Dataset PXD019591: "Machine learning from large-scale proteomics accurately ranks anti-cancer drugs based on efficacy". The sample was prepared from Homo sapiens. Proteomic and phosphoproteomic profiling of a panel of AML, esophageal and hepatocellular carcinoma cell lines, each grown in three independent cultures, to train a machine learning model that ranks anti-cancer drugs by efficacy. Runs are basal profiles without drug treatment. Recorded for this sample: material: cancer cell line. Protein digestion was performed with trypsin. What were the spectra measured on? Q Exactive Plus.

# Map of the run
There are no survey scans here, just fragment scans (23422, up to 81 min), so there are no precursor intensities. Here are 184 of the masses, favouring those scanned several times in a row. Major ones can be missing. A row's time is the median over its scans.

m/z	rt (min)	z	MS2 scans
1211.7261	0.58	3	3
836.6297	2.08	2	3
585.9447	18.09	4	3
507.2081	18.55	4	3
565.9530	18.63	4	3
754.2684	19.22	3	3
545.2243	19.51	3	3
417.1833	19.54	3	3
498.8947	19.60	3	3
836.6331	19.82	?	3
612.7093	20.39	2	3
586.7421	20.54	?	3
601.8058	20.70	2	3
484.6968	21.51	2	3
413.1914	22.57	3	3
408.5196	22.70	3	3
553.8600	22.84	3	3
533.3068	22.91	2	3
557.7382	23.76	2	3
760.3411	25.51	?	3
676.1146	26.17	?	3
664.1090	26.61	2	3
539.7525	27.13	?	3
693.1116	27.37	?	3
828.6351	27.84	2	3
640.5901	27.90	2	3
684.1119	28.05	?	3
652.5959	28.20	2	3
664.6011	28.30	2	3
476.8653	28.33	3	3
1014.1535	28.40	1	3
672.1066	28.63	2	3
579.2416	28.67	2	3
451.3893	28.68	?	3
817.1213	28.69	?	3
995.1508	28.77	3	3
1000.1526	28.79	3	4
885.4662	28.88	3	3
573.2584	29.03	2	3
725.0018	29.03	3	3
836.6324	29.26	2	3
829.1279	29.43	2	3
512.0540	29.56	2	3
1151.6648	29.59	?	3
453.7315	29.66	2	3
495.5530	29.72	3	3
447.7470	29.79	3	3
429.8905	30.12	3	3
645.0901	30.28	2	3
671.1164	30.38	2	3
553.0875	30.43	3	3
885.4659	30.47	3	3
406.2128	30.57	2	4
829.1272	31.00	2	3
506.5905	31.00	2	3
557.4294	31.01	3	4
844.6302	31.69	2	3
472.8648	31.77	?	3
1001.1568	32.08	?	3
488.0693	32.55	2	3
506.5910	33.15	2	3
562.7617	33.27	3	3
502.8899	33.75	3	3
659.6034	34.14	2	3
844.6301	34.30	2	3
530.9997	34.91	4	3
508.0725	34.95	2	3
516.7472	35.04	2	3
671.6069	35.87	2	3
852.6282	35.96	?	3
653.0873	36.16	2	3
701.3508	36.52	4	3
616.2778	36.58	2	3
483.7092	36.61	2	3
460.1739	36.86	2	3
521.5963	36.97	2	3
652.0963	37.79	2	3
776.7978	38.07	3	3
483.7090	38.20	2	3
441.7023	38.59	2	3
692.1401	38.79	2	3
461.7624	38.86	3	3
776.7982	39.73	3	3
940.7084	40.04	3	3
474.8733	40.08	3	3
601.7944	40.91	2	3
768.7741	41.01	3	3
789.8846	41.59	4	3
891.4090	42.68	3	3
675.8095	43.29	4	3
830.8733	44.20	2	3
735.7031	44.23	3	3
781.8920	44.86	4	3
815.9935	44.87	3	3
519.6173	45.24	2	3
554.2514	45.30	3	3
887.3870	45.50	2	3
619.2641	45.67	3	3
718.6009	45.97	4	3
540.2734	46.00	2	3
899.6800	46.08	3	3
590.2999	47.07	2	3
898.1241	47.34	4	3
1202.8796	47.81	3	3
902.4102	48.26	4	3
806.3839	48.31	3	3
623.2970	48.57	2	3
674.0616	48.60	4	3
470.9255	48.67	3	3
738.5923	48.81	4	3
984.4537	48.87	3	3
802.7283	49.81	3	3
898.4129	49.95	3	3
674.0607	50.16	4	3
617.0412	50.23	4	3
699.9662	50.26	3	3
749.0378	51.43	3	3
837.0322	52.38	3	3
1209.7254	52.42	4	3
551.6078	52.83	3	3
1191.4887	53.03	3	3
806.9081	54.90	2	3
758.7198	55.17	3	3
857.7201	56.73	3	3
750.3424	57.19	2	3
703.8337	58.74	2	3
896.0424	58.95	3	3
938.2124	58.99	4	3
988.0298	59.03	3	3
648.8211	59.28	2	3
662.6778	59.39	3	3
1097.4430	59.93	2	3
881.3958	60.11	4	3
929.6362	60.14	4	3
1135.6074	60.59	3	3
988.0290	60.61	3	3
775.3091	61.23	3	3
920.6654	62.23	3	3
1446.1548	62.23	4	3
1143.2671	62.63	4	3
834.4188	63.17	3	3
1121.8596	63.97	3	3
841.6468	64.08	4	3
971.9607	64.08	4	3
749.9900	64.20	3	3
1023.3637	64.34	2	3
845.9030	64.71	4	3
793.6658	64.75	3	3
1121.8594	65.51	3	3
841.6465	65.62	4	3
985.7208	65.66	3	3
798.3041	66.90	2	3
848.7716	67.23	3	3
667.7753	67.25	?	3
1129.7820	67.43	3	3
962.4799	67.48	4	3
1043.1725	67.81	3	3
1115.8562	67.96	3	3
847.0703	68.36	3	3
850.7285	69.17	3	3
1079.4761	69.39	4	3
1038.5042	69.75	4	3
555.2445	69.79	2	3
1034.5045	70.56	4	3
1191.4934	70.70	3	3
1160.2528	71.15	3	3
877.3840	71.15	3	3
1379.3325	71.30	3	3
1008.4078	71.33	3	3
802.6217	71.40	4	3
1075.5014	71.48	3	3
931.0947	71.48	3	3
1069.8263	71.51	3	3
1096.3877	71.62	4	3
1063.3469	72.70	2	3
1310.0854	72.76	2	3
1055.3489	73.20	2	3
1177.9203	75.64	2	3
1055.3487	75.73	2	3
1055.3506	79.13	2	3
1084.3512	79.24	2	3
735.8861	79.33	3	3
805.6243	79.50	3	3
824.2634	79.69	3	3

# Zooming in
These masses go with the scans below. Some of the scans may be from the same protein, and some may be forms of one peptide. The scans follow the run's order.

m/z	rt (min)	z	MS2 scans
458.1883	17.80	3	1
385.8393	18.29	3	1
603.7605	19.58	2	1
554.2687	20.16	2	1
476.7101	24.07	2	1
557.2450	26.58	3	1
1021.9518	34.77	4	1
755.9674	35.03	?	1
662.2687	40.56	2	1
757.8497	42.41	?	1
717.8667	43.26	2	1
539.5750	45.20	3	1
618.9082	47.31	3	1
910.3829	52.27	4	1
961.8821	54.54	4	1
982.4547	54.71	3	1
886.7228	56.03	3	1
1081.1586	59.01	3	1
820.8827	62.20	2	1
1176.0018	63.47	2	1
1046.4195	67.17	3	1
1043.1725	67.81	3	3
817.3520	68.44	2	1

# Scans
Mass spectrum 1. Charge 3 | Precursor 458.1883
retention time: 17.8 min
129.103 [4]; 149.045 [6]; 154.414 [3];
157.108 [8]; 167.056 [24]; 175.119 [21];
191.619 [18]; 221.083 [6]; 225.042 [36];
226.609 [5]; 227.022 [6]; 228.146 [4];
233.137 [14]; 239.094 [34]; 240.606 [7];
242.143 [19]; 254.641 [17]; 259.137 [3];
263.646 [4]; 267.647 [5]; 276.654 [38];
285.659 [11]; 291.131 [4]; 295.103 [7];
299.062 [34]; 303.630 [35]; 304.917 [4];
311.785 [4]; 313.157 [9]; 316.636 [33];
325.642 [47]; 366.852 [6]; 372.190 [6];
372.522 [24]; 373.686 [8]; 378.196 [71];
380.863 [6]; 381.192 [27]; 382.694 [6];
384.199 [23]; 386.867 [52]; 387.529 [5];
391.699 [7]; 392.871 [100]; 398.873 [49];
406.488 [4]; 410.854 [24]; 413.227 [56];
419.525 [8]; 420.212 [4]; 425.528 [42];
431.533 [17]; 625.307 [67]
Fragment matches:
- y1 +R, 175.12
- y3 +HT, 413.23
- y5 +PD, 625.31
- y5 2+, 313.16
- b2 2+ +RR, 157.11
- b3 2+ +S(ph), 240.61
- b4 2+ +T, 291.13
- y2-NH3, 259.14
- b3-H3PO4 2+, 191.62
- b4-H3PO4 2+, 242.14
- b5-H3PO4 2+, 325.64
- p-H3PO4 3+, 425.53
Top hit: RRS(ph)TS(ph)PDHTR, very likely; else RRST(ph)S(ph)PDHTR, long shot

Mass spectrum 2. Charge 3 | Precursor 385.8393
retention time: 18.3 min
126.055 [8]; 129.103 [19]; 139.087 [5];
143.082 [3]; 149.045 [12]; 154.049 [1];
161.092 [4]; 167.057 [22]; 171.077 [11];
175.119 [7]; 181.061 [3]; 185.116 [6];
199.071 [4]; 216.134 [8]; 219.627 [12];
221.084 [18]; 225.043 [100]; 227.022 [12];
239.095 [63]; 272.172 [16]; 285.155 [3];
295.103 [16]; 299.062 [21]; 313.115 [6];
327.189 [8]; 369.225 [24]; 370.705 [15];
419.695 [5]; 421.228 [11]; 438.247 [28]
Fragment matches:
- y1 +R, 175.12
- y2 +P, 272.17
- y3 +P, 369.23
- y3 2+, 185.12
- y7 2+, 419.70
- y4-H3PO4, 438.25
- y4-H3PO4 2+, 219.63
- y6-H3PO4 2+, 327.19
- y7-H3PO4 2+, 370.71
- y8-H3PO4 2+, 421.23
- b2-H2O, 199.07
Top hit: ESTSSKS(ph)PPR, very likely

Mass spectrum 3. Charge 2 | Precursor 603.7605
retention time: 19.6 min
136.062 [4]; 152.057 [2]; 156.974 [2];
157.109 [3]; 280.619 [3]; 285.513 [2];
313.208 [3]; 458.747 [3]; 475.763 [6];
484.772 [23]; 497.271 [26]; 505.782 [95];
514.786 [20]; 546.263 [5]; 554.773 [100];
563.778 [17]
Fragment matches: no assignments
Top hit: not identified

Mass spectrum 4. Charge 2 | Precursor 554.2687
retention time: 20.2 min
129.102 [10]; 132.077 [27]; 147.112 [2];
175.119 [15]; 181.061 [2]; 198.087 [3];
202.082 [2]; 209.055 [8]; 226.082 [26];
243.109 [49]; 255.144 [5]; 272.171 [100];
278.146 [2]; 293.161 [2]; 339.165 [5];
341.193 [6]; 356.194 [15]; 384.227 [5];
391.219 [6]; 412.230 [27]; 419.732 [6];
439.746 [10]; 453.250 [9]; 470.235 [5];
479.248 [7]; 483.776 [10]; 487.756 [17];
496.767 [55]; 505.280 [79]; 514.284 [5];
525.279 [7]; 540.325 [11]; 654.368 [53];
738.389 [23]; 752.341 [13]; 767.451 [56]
Fragment matches:
- y1 +R, 175.12
- y2 +P, 272.17
- y6, 752.34
- b2 +NQ, 243.11
- b3 +I, 356.19
- b4 +N, 470.24
- y2-NH3, 255.14
- y3-H3PO4, 341.19
- y4-H3PO4, 412.23
- y5-H3PO4, 540.33
- y6-H3PO4, 654.37
- y7-H3PO4, 767.45
- y7-H3PO4 2+, 384.23
- b2-NH3, 226.08
- b3-NH3, 339.17
- b7-H3PO4, 738.39
- p-H3PO4 2+, 505.28
Top hit: NQINKAS(ph)PR, near certain

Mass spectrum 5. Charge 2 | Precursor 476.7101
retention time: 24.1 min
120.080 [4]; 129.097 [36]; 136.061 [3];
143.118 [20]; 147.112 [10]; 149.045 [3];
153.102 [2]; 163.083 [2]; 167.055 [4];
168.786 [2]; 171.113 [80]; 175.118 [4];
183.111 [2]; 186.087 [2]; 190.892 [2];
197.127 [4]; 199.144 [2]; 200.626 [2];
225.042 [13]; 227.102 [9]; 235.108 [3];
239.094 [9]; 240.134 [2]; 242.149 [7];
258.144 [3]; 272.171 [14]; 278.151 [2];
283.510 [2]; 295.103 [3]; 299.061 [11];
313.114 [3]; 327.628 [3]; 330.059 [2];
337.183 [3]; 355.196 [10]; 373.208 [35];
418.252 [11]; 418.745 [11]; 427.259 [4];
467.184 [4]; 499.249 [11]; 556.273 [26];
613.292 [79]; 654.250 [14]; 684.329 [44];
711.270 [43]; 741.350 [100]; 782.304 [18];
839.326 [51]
Fragment matches:
- y1 +K, 147.11
- y3 +PE, 373.21
- y6 +GGS(ph), 654.25
- y6 2+, 327.63
- y7 +G, 711.27
- y8 +A, 782.30
- y9 +G, 839.33
- b2 +LG, 171.11
- b3 +A, 242.15
- y2-H2O, 258.14
- y3-H2O, 355.20
- y5-H3PO4, 499.25
- y6-H3PO4, 556.27
- y7-H3PO4, 613.29
- y8-H3PO4, 684.33
- y9-H3PO4, 741.35
- b2-H2O, 153.10
- a2, 143.12
- internal-GAG, 186.09
- internal-PE, 227.10
Top hit: LGAGGGS(ph)PEK, near certain

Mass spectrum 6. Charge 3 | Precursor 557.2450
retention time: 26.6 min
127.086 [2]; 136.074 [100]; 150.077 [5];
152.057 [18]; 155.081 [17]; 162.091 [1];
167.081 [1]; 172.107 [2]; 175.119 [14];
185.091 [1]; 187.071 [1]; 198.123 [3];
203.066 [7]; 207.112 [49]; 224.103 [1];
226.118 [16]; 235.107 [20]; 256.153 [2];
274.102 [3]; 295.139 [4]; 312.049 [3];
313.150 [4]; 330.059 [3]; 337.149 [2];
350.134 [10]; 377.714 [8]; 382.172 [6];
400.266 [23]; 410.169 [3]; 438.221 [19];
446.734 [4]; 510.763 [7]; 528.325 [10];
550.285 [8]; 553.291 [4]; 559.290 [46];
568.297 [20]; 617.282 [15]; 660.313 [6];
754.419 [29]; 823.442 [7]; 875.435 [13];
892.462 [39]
Fragment matches:
- y1 +R, 175.12
- y3 +PK, 400.27
- y4 +Q, 528.33
- y6 +PE, 754.42
- y6 2+, 377.71
- y11 2+, 617.28
- b2 +YA, 235.11
- b3 +D, 350.13
- y4-NH3 2+, 256.15
- y7-H3PO4, 823.44
- y11-H3PO4 2+, 568.30
- a2, 207.11
- internal-PG-CO, 127.09
- internal-PG, 155.08
- internal-SP-H2O, 167.08
- internal-SP, 185.09
- internal-AD, 187.07
- internal-QP-CO, 198.12
- internal-DS, 203.07
- internal-QP, 226.12
- internal-ADS, 274.10
- internal-SPGA, 313.15
- imm(Y), 136.07
Top hit: YADSPGASS(ph)PEQPKR, very likely; else YADSPGAS(ph)SPEQPKR, long shot

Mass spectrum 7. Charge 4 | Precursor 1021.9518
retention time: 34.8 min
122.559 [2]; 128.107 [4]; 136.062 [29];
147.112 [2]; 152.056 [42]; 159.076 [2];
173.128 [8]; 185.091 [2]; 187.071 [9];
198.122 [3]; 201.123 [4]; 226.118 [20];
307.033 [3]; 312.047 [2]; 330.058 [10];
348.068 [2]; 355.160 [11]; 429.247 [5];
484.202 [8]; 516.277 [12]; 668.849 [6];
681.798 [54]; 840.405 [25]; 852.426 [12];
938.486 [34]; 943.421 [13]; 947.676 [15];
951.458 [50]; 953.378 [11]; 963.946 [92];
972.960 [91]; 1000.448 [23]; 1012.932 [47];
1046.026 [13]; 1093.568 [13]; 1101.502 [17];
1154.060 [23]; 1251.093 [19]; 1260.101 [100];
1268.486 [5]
Fragment matches:
- y1 +K, 147.11
- y4 +GPQ, 429.25
- y5 +S, 516.28
- y8 +AQH, 852.43
- y11 +AGL, 1093.57
- y13 2+ +KD, 668.85
- y18 2+, 938.49
- y20 2+ +NT, 1046.03
- y22 2+ +SE, 1154.06
- y24 2+ +PD, 1260.10
- y24 3+, 840.41
- b2 +VT, 201.12
- y24-H2O 2+, 1251.09
- a2, 173.13
- internal-PQE, 355.16
- internal-PQEE, 484.20
Top hit: VTPQEEADS(ph)DVGEEPDSENTPQKADKDAGLAQHSGPQK, likely; else VT(ph)PQEEADSDVGEEPDSENTPQKADKDAGLAQHSGPQK, long shot

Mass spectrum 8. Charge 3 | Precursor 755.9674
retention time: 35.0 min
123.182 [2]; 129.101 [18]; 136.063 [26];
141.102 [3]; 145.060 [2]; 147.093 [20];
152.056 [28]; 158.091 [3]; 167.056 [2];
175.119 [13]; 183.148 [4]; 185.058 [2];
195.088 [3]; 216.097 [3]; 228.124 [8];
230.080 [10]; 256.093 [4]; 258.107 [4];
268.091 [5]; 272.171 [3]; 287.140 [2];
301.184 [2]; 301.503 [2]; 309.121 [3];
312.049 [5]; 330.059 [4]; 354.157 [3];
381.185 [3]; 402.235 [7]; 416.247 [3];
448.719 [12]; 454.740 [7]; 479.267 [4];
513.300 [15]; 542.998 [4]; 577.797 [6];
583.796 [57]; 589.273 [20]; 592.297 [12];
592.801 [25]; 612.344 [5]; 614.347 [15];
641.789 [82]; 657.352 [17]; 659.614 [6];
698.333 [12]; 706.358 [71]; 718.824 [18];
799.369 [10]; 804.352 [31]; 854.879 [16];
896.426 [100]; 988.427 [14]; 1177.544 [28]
Fragment matches:
- y1 +R, 175.12
- y5, 698.33
- y6 +T, 799.37
- y7 +P, 896.43
- y7 2+, 448.72
- y10 +SGH, 1177.54
- y10 2+, 589.27
- y12 2+ +C(cam)V, 718.82
- y14 2+ +GN, 804.35
- y15 2+ +T, 854.88
- y1-NH3, 158.09
- b3-H3PO4, 258.11
- internal-VSGH, 381.19
Top hit: SS(ph)TSDTGNC(cam)VSGHPTMTQYR, long shot; else S(ph)STSDTGNC(cam)VSGHPTMTQYR, long shot; else SSTS(ph)DTGNC(cam)VSGHPTMTQYR, long shot; else SST(ph)SDTGNC(cam)VSGHPTMTQYR, long shot

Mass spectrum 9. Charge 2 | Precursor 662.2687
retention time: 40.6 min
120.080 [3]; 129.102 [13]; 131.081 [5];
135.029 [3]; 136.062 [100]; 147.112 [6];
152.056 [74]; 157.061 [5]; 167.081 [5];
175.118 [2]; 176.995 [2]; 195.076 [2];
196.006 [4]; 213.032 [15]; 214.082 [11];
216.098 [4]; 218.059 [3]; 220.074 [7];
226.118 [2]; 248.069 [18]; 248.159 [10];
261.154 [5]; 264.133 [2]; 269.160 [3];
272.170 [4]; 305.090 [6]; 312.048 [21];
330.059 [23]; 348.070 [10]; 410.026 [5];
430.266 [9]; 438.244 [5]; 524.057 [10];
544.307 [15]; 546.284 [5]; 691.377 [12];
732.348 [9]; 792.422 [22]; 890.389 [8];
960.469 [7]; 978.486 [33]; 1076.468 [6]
Fragment matches:
- y1 +K, 147.11
- y2 +T, 248.16
- y9, 1076.47
- b2 +SC(cam), 248.07
- b3 +G, 305.09
- y1-H2O, 129.10
- y4-H3PO4, 430.27
- y5-H3PO4, 544.31
- y6-H3PO4, 691.38
- y7-H3PO4, 792.42
- y9-H3PO4, 978.49
- a2, 220.07
- imm(F), 120.08
Top hit: SC(cam)GETFNS(ph)ITK, near certain

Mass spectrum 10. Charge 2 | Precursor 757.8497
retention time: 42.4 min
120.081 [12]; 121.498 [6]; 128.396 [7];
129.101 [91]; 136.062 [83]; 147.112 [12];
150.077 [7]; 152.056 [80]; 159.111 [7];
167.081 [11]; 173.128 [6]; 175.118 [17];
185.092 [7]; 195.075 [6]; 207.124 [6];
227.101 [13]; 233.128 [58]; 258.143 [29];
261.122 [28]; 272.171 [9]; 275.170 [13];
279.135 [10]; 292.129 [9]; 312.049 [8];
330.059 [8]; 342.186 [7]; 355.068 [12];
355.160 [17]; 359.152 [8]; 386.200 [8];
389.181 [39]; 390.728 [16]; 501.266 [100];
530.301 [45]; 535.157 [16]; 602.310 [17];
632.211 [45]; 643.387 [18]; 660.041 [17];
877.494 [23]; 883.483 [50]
Fragment matches:
- y1 +K, 147.11
- y2 +Q, 275.17
- y4 +PE, 501.27
- y5 +T, 602.31
- y8 +PAL, 883.48
- b2 +PY, 261.12
- b3 +Q, 389.18
- b4 +Y(ph), 632.21
- y1-H2O, 129.10
- y2-NH3, 258.14
- y3-H2O, 386.20
- a2, 233.13
- internal-PE, 227.10
- internal-YQ, 292.13
- internal-PEQ, 355.16
- internal-YQY(ph), 535.16
Top hit: PYQY(ph)PALTPEQK, near certain

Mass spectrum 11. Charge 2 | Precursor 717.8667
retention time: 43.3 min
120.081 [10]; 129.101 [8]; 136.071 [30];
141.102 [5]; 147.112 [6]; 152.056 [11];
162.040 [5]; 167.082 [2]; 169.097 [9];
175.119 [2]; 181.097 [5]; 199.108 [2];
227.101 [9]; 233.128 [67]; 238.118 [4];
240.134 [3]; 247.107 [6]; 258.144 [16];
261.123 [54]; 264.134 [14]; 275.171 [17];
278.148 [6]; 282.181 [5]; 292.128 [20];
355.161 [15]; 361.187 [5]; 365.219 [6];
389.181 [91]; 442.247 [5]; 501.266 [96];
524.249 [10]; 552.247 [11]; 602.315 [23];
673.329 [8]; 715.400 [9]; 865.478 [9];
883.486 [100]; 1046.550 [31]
Against scan 10, this peptide measures about 79.97 Da lighter. Recurring here: scan 10's b2, b3, y1, y2, y4, y5 and y8. Moved by the same mass: scan 10's b4 to 552.25.
Fragment matches:
- y1 +K, 147.11
- y2 +Q, 275.17
- y4 +PE, 501.27
- y5 +T, 602.32
- y6 +L, 715.40
- y8 +PA, 883.49
- y8 2+, 442.25
- y9 +Y, 1046.55
- b2 +PY, 261.12
- b3 +Q, 389.18
- b4 +Y, 552.25
- y1-H2O, 129.10
- y2-NH3, 258.14
- y8-H2O, 865.48
- a2, 233.13
- a3, 361.19
- a4, 524.25
- internal-PA-CO, 141.10
- internal-PA, 169.10
- internal-TP-H2O, 181.10
- internal-TP, 199.11
- internal-PE, 227.10
- internal-YQ-CO, 264.13
- internal-PAL, 282.18
- internal-YQ, 292.13
- internal-PEQ, 355.16
Top hit: PYQYPALTPEQK, near certain

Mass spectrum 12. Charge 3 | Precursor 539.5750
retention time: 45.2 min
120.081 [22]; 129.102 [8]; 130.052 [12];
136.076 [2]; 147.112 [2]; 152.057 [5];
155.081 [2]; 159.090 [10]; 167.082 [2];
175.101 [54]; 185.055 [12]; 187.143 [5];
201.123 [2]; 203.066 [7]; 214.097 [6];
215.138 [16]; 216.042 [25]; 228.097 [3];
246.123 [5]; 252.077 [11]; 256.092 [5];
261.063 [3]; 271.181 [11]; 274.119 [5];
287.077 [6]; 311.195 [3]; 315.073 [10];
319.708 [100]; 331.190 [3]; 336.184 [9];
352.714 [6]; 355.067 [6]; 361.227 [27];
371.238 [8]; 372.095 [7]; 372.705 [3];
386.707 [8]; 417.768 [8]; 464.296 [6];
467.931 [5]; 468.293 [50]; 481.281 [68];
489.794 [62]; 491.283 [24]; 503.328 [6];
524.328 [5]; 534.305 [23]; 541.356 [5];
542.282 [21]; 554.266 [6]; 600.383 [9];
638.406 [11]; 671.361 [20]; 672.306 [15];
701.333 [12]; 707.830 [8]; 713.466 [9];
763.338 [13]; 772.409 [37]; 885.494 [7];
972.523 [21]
Fragment matches:
- y2 +PV, 215.14
- y3 +R, 371.24
- y4 +Y, 534.31
- y5 +H, 671.36
- y5 2+, 336.18
- y6 +T, 772.41
- y6 2+, 386.71
- y7 +I, 885.49
- y8 +S, 972.52
- y10 2+ +Y(ph)Q, 672.31
- y11 2+ +A, 707.83
- b2 +DS, 203.07
- y9-NH3 2+, 542.28
- b2-H2O, 185.06
- b3-H2O, 256.09
- imm(Y), 136.08
- imm(Y(ph)), 216.04
Top hit: DSAY(ph)QSITHYRPV, near certain

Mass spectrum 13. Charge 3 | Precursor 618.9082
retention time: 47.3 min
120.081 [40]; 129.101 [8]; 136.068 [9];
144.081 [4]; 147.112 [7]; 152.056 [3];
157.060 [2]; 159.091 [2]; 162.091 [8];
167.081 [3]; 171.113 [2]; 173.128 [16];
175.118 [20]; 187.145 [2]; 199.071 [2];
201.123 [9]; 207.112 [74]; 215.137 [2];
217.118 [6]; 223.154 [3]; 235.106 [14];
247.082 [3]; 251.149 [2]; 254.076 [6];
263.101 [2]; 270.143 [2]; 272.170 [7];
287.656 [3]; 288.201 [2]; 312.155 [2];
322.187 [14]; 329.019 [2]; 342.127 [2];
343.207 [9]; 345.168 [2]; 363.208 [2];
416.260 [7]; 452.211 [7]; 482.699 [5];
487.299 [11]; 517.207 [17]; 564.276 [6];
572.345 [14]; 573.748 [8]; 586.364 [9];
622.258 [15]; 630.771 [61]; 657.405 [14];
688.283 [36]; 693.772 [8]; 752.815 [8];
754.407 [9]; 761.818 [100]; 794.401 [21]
Fragment matches:
- y1 +R, 175.12
- y4 2+ +NRE, 287.66
- y5 2+ +D, 345.17
- y7 2+ +C(cam)D, 482.70
- b2 +SF, 235.11
- y8-H3PO4 2+, 517.21
- y9-H3PO4 2+, 573.75
- y10-H3PO4 2+, 630.77
- y11-H3PO4 2+, 688.28
- y12-H3PO4 2+, 761.82
- a2, 207.11
- internal-FD, 263.10
- imm(F), 120.08
Top hit: SFFDNIS(ph)C(cam)DDNRER, near certain

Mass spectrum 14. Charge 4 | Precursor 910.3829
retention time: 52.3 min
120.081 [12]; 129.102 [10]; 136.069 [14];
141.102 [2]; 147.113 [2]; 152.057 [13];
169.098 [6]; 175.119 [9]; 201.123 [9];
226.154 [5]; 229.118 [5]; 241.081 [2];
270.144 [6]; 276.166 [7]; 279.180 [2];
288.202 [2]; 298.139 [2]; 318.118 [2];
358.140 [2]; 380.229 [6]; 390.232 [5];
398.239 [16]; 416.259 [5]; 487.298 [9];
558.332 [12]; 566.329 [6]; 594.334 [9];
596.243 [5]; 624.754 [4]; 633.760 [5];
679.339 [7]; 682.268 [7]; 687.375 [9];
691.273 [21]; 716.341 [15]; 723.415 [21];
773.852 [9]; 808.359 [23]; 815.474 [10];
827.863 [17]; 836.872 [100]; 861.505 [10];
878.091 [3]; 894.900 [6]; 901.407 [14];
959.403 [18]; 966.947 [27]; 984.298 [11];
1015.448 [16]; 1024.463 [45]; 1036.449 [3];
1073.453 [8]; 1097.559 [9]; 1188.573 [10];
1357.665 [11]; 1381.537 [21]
Fragment matches:
- y1 +K, 147.11
- y4 +SGV, 390.23
- y7 +PHV, 723.42
- y11, 1097.56
- y13 +PY, 1357.67
- y13 2+, 679.34
- y18 2+, 894.90
- y1-H2O, 129.10
- imm(F), 120.08
Top hit: QGSGSS(ph)QPMEVQEGYGFGSGDDPYSSAEPHVSGVK isolated at M+1, long shot; else QGSGSSQPMEVQEGY(ph)GFGSGDDPYSSAEPHVSGVK isolated at M+1, long shot; else QGSGS(ph)SQPMEVQEGYGFGSGDDPYSSAEPHVSGVK isolated at M+1, long shot; else QGS(ph)GSSQPMEVQEGYGFGSGDDPYSSAEPHVSGVK isolated at M+1, long shot

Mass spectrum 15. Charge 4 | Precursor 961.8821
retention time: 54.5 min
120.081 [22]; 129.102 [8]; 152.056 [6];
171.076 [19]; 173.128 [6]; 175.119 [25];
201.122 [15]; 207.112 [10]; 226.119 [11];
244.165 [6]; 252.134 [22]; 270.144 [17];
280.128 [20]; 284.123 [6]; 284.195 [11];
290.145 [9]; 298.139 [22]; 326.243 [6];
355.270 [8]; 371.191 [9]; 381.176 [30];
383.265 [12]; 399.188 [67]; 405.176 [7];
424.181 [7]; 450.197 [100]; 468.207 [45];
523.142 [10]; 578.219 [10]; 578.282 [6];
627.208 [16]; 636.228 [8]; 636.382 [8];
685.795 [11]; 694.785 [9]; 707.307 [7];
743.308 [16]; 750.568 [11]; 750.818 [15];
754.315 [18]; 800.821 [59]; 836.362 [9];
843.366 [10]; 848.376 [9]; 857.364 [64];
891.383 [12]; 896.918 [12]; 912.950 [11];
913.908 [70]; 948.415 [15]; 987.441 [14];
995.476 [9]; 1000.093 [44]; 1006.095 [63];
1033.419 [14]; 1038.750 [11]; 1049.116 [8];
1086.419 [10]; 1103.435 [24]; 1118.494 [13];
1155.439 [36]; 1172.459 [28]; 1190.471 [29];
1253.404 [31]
Fragment matches:
- y1 +R, 175.12
- y2 +D, 290.15
- y4 +C(cam)K, 578.28
- y5 +E, 707.31
- y6 +E, 836.36
- b3 +(pyro)-QSV, 298.14
- b4 +T, 399.19
- b3-H2O, 280.13
- b4-H2O, 381.18
- b5-H2O, 468.21
- a2, 171.08
- a3, 270.14
- a4, 371.19
- internal-PDA, 284.12
- internal-ADAF, 405.18
- imm(F), 120.08
Top hit: (pyro)-QSVTSFPDADAFHHQVHDDDLLS(ph)SS(ph)EEEC(cam)KDR, long shot; else (pyro)-QSVTSFPDADAFHHQVHDDDLLS(ph)S(ph)SEEEC(cam)KDR, long shot; else (pyro)-QSVTSFPDADAFHHQVHDDDLLSS(ph)S(ph)EEEC(cam)KDR, long shot

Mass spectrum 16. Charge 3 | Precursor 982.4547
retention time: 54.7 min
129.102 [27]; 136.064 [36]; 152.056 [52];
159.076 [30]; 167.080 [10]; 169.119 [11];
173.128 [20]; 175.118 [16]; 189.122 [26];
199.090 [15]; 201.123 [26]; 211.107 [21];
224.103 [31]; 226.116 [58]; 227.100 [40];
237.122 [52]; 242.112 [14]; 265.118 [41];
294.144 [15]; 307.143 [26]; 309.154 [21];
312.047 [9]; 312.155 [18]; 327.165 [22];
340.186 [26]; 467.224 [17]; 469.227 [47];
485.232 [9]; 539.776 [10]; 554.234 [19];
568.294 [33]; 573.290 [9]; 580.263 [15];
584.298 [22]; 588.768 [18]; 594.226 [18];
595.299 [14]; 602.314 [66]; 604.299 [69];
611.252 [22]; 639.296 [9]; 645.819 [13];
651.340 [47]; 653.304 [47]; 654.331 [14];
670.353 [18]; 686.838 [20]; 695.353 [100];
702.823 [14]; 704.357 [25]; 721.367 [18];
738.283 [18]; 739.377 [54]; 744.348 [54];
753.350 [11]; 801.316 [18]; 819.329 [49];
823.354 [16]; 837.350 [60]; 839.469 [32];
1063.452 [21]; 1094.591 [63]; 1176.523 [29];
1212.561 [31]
Fragment matches:
- y2 +AV, 189.12
- y6, 602.31
- y12, 1212.56
- b7, 738.28
- b8 +V, 837.35
- b10 +PE, 1063.45
- b11 +I, 1176.52
- b11 2+, 588.77
- b13 2+ +EV, 702.82
- b14 2+ +T, 753.35
- y6-H2O, 584.30
- b2-H3PO4, 167.08
- b3-H3PO4, 224.10
- b8-H3PO4, 739.38
- b11-H3PO4 2+, 539.78
- b12-H3PO4 2+, 604.30
- b14-H3PO4 2+, 704.36
- b14-H2O 2+, 744.35
- internal-PGS, 242.11
- internal-PQT-H2O, 309.15
- internal-PQT, 327.17
- internal-PEI, 340.19
- internal-PEIE, 469.23
- internal-PQTSA, 485.23
- internal-PNNNN, 554.23
- internal-PEIEV, 568.29
Top hit: S(ph)PGSNSKVPEIEVTVEGPNNNNPQTSAV, long shot; else SPGSNS(ph)KVPEIEVTVEGPNNNNPQTSAV, long shot; else SPGS(ph)NSKVPEIEVTVEGPNNNNPQTSAV, long shot

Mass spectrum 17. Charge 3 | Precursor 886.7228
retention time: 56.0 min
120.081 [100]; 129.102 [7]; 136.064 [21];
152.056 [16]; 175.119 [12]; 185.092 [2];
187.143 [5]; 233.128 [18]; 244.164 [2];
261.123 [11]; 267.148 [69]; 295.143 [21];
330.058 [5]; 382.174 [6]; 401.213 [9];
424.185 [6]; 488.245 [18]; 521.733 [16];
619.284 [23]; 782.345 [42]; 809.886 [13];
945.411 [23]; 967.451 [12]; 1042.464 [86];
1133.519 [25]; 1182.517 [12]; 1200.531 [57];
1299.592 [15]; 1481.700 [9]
Fragment matches:
- y1 +R, 175.12
- y3 +PE, 401.21
- y4 +S, 488.25
- y5 +M, 619.28
- y6 +Y, 782.35
- y7 +Y, 945.41
- y8 +P, 1042.46
- y8 2+, 521.73
- y10 +GT, 1200.53
- y11 +V, 1299.59
- y21 2+, 1182.52
- b2 +FF, 295.14
- b3 +S, 382.17
- y13-H3PO4, 1481.70
- y14-H3PO4 2+, 809.89
- y21-H3PO4 2+, 1133.52
- a2, 267.15
- internal-SP, 185.09
- internal-PY-CO, 233.13
- internal-PY, 261.12
- internal-PYY, 424.19
- imm(F), 120.08
Top hit: FFSSETTAAHS(ph)LVGTPYYMSPER, very likely

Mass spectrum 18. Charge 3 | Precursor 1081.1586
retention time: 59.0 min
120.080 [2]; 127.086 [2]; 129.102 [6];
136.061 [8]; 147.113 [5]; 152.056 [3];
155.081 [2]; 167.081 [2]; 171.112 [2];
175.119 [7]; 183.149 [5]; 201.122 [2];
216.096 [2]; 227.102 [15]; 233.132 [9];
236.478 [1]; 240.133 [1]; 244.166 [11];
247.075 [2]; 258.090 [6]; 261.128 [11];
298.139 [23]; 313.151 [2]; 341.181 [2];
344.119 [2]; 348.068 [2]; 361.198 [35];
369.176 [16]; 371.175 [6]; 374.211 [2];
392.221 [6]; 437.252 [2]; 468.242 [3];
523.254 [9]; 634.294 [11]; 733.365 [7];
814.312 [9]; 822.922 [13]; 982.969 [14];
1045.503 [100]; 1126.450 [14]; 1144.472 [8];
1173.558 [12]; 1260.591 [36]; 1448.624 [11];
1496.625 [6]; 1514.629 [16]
Fragment matches:
- y1 +R, 175.12
- y2 +W, 361.20
- y5 +ASD, 634.29
- y6 +V, 733.37
- y10, 1045.50
- y10 2+, 523.25
- y11 +Q, 1173.56
- y12 +S, 1260.59
- b11, 1144.47
- b14 +PC(cam)L, 1514.63
- b8-H2O, 814.31
- b11-H2O, 1126.45
- b14-H2O, 1496.63
- a2, 171.11
- internal-PG-CO, 127.09
- internal-PG, 155.08
- internal-NT, 216.10
- internal-PE, 227.10
- internal-PC(cam), 258.09
- internal-PEA, 298.14
- internal-PNT, 313.15
- internal-PEAA, 369.18
- internal-PC(cam)L, 371.18
- internal-PEAAV, 468.24
Top hit: TPQPGS(ph)PSPNTPC(cam)LPEAAVSQPGSAVASDWR, toss-up; else T(ph)PQPGSPSPNTPC(cam)LPEAAVSQPGSAVASDWR, long shot; else TPQPGSPS(ph)PNTPC(cam)LPEAAVSQPGSAVASDWR, long shot

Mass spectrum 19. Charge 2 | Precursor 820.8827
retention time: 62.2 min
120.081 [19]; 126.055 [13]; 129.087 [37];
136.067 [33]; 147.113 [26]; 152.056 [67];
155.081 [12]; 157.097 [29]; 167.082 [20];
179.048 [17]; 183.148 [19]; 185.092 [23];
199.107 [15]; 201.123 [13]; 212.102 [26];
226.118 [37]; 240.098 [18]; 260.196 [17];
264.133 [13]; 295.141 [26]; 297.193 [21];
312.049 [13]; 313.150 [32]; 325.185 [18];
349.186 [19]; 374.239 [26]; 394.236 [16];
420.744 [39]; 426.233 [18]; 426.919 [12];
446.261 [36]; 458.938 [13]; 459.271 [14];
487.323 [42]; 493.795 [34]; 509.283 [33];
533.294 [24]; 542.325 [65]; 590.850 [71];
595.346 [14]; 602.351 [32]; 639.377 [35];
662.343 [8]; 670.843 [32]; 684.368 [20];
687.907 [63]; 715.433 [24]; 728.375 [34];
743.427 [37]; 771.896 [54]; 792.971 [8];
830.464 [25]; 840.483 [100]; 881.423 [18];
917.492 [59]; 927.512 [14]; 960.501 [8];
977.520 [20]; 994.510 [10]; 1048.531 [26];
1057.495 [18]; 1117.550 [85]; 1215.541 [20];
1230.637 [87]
Fragment matches:
- y1 +K, 147.11
- y2 +L, 260.20
- y3 +N, 374.24
- y4 +L, 487.32
- y5 +D, 602.35
- y6 +I, 715.43
- y7 +D, 830.46
- y8 +S, 917.49
- y9 +M, 1048.53
- b2 +SP, 185.09
- b3 +Q, 313.15
- b4 +I, 426.23
- y10-H3PO4, 1117.55
- y11-H3PO4, 1230.64
- y13-H3PO4 2+, 728.38
- b2-H2O, 167.08
- b3-H2O, 295.14
- a2, 157.10
- p-H3PO4 2+, 771.90
Top hit: SPQIS(ph)MSDIDLNLK, near certain

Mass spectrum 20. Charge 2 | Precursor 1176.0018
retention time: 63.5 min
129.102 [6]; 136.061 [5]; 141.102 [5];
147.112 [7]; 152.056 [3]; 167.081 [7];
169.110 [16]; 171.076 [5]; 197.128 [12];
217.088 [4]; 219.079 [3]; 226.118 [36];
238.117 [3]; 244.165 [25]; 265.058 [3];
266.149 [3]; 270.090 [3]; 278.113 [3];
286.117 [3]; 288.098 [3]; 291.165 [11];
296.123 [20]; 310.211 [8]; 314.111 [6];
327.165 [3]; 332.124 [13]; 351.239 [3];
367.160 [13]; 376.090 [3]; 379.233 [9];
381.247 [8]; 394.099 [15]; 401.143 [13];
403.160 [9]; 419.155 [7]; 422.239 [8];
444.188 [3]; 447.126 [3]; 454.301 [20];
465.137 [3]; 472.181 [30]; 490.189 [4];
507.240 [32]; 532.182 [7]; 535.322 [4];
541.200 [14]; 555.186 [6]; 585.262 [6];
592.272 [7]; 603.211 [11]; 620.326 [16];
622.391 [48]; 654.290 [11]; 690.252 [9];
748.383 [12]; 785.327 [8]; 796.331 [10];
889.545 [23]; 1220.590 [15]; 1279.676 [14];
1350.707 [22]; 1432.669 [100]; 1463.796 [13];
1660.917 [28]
Fragment matches:
- y1 +K, 147.11
- y3 +GS, 291.17
- y5 +SE, 507.24
- y6 +I, 620.33
- y7 +Q, 748.38
- y11, 1220.59
- y13 +PD, 1432.67
- b2 +MS, 219.08
- y1-H2O, 129.10
- b3-H2O, 288.10
- a3, 278.11
Top hit: MSSFDAS(ph)LPDMNNLQISEGSK, likely; else MSS(ph)FDASLPDMNNLQISEGSK, long shot

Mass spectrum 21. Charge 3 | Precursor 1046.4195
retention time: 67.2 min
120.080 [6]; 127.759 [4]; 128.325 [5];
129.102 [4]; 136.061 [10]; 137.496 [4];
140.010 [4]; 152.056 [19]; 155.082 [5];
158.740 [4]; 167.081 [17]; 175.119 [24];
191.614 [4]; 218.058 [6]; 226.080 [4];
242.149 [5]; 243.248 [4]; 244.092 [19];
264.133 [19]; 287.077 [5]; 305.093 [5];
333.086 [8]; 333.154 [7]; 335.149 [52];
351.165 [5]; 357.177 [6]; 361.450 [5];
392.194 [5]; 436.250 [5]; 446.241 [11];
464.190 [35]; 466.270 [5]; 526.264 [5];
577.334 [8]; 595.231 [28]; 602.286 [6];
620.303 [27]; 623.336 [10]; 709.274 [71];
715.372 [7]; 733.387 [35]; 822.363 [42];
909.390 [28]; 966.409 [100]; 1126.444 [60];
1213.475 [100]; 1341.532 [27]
Fragment matches:
- y1 +R, 175.12
- y2 +C(cam), 335.15
- y3 +E, 464.19
- y4 +M, 595.23
- y5 +N, 709.27
- y6 +L, 822.36
- y7 +S, 909.39
- y8 +G, 966.41
- y9 +C(cam), 1126.44
- y10 +S, 1213.48
- y12 +GA, 1341.53
- b3-H3PO4, 244.09
- internal-GC(cam), 218.06
- internal-QL, 242.15
- internal-SC(cam)G, 305.09
- internal-GC(cam)D, 333.09
- internal-LDQ, 357.18
- internal-PPSLLD, 623.34
Top hit: SSS(ph)PPSLLDQLQMGC(cam)DGASC(cam)GSLNMEC(cam)R, toss-up; else SSSPPS(ph)LLDQLQMGC(cam)DGASC(cam)GSLNMEC(cam)R, long shot; else SS(ph)SPPSLLDQLQMGC(cam)DGASC(cam)GSLNMEC(cam)R, long shot; else S(ph)SSPPSLLDQLQMGC(cam)DGASC(cam)GSLNMEC(cam)R, long shot

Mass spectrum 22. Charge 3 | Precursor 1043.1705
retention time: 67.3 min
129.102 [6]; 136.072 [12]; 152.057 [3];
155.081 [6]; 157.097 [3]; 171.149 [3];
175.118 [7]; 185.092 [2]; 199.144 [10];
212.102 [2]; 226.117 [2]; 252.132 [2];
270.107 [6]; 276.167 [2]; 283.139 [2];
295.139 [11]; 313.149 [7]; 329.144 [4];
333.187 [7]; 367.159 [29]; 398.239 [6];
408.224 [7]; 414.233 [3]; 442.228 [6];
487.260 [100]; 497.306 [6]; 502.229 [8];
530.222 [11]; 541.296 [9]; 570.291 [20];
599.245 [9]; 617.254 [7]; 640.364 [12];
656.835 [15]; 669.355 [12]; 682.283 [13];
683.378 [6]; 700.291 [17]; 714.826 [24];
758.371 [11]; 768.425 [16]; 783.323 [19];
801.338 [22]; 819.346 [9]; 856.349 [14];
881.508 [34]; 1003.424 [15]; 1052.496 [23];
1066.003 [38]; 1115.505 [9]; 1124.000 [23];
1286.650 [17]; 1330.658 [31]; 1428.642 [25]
Fragment matches:
- y1 +R, 175.12
- y2 +T, 276.17
- y3 +G, 333.19
- y5 +PG, 487.26
- y8 +STT(ph), 856.35
- y9 +F, 1003.42
- y14, 1428.64
- y14 2+, 714.83
- y22 2+, 1124.00
- b2 +VV, 199.14
- b6, 541.30
- b7 +V, 640.36
- b8 +Q, 768.43
- b9 +L, 881.51
- y6-H3PO4, 570.29
- y8-H3PO4, 758.37
- y14-H3PO4, 1330.66
- a2, 171.15
- internal-GV-CO, 129.10
- internal-PG, 155.08
- internal-GV, 157.10
- internal-PGG, 212.10
- internal-PPG, 252.13
- internal-PGD, 270.11
- internal-TPGG, 313.15
- internal-GDGV, 329.14
- internal-PPGD, 367.16
- internal-GVQL, 398.24
- internal-PPGDY, 530.22
- internal-PPGDYS, 617.25
Top hit: VVLGDGVQLPPGDYSTTPGGTLFSTT(ph)PGGTR, likely; else VVLGDGVQLPPGDYSTTPGGTLFS(ph)TTPGGTR, long shot

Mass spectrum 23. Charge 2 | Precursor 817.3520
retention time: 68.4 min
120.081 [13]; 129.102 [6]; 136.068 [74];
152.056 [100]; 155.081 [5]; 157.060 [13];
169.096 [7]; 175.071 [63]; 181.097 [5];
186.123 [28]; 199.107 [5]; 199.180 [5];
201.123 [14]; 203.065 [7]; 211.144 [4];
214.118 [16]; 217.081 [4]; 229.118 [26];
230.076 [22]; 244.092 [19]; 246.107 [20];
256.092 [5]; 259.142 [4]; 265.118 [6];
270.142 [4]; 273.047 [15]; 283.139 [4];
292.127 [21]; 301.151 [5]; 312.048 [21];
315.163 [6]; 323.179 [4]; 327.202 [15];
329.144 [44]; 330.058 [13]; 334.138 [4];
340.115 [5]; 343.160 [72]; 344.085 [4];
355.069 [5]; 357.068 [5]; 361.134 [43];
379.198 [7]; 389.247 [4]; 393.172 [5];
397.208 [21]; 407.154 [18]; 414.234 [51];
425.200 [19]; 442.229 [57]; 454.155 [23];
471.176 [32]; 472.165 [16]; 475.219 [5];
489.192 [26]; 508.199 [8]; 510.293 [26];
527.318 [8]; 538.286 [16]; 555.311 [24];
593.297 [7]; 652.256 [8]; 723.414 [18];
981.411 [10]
Fragment matches:
- y2 +SS(ph), 273.05
- y3 +A, 344.09
- b2 +LD, 229.12
- b3 +N, 343.16
- b4 +V, 442.23
- b5 +L, 555.31
- y2-H3PO4, 175.07
- y3-H3PO4, 246.11
- y4-H3PO4, 361.13
- y5-H3PO4, 489.19
- y6-H3PO4, 652.26
- y9-H3PO4, 981.41
- b4-NH3, 425.20
- b5-NH3, 538.29
- a2, 201.12
- a3, 315.16
- a4, 414.23
- a5, 527.32
- internal-NVL, 327.20
- internal-DNV, 329.14
- internal-YQD, 407.15
- internal-DTYQ, 508.20
Top hit: LDNVLLDTYQDASS(ph), likely; else LDNVLLDTYQDAS(ph)S, long shot

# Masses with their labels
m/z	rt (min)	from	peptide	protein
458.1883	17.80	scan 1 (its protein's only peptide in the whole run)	RRS(ph)TS(ph)PDHTR (site uncertain)	AKAP17A (rests on one peptide)
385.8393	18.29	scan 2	ESTSSKS(ph)PPR	GTF2I
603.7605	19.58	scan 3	not assigned	-
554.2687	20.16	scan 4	NQINKAS(ph)PR	SSR1
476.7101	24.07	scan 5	LGAGGGS(ph)PEK	STUB1
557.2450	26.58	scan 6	YADSPGASS(ph)PEQPKR (site uncertain)	ELF1
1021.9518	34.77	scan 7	VTPQEEADS(ph)DVGEEPDSENTPQKADKDAGLAQHSGPQK (site uncertain)	FGD3
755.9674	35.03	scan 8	SS(ph)TSDTGNC(cam)VSGHPTMTQYR (site uncertain)	EAF2
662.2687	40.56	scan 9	SC(cam)GETFNS(ph)ITK	FGD3
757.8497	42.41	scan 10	PYQY(ph)PALTPEQK	ALDOA
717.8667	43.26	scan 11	PYQYPALTPEQK	ALDOA
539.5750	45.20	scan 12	DSAY(ph)QSITHYRPV	EMD
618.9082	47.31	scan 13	SFFDNIS(ph)C(cam)DDNRER	LSM14A
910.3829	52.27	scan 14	QGSGSS(ph)QPMEVQEGYGFGSGDDPYSSAEPHVSGVK isolated at M+1 (only a guess)	TRIM28, if the peptide is right
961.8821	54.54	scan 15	(pyro)-QSVTSFPDADAFHHQVHDDDLLS(ph)SS(ph)EEEC(cam)KDR (only a guess)	EMD, if the peptide is right
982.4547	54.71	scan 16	S(ph)PGSNSKVPEIEVTVEGPNNNNPQTSAV (site uncertain)	GTF2I
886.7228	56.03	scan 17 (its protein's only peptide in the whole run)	FFSSETTAAHS(ph)LVGTPYYMSPER	NEK6 (rests on one peptide)
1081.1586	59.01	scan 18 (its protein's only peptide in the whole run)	TPQPGS(ph)PSPNTPC(cam)LPEAAVSQPGSAVASDWR (site uncertain)	TELO2 (rests on one peptide)
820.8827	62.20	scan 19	SPQIS(ph)MSDIDLNLK	AHNAK
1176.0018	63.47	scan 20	MSSFDAS(ph)LPDMNNLQISEGSK (site uncertain)	FRY
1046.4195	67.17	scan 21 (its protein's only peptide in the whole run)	SSS(ph)PPSLLDQLQMGC(cam)DGASC(cam)GSLNMEC(cam)R (site uncertain)	PPARD (rests on one peptide)
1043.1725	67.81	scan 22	VVLGDGVQLPPGDYSTTPGGTLFSTT(ph)PGGTR (site uncertain)	EIF4EBP1
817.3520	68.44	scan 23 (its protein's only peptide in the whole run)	LDNVLLDTYQDASS(ph) (site uncertain)	SEPSECS (rests on one peptide)

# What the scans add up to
- Scans 2 and 16: 2 peptides of General transcription factor II-I (GTF2I, P78347). These scans cover residues 674-701 and 817-826 of its 998 residues.
- Scans 7 and 9: 2 peptides of FYVE, RhoGEF and PH domain-containing protein 3 (FGD3, Q5JSP0). These scans cover residues 120-157 and 540-550 of its 725 residues.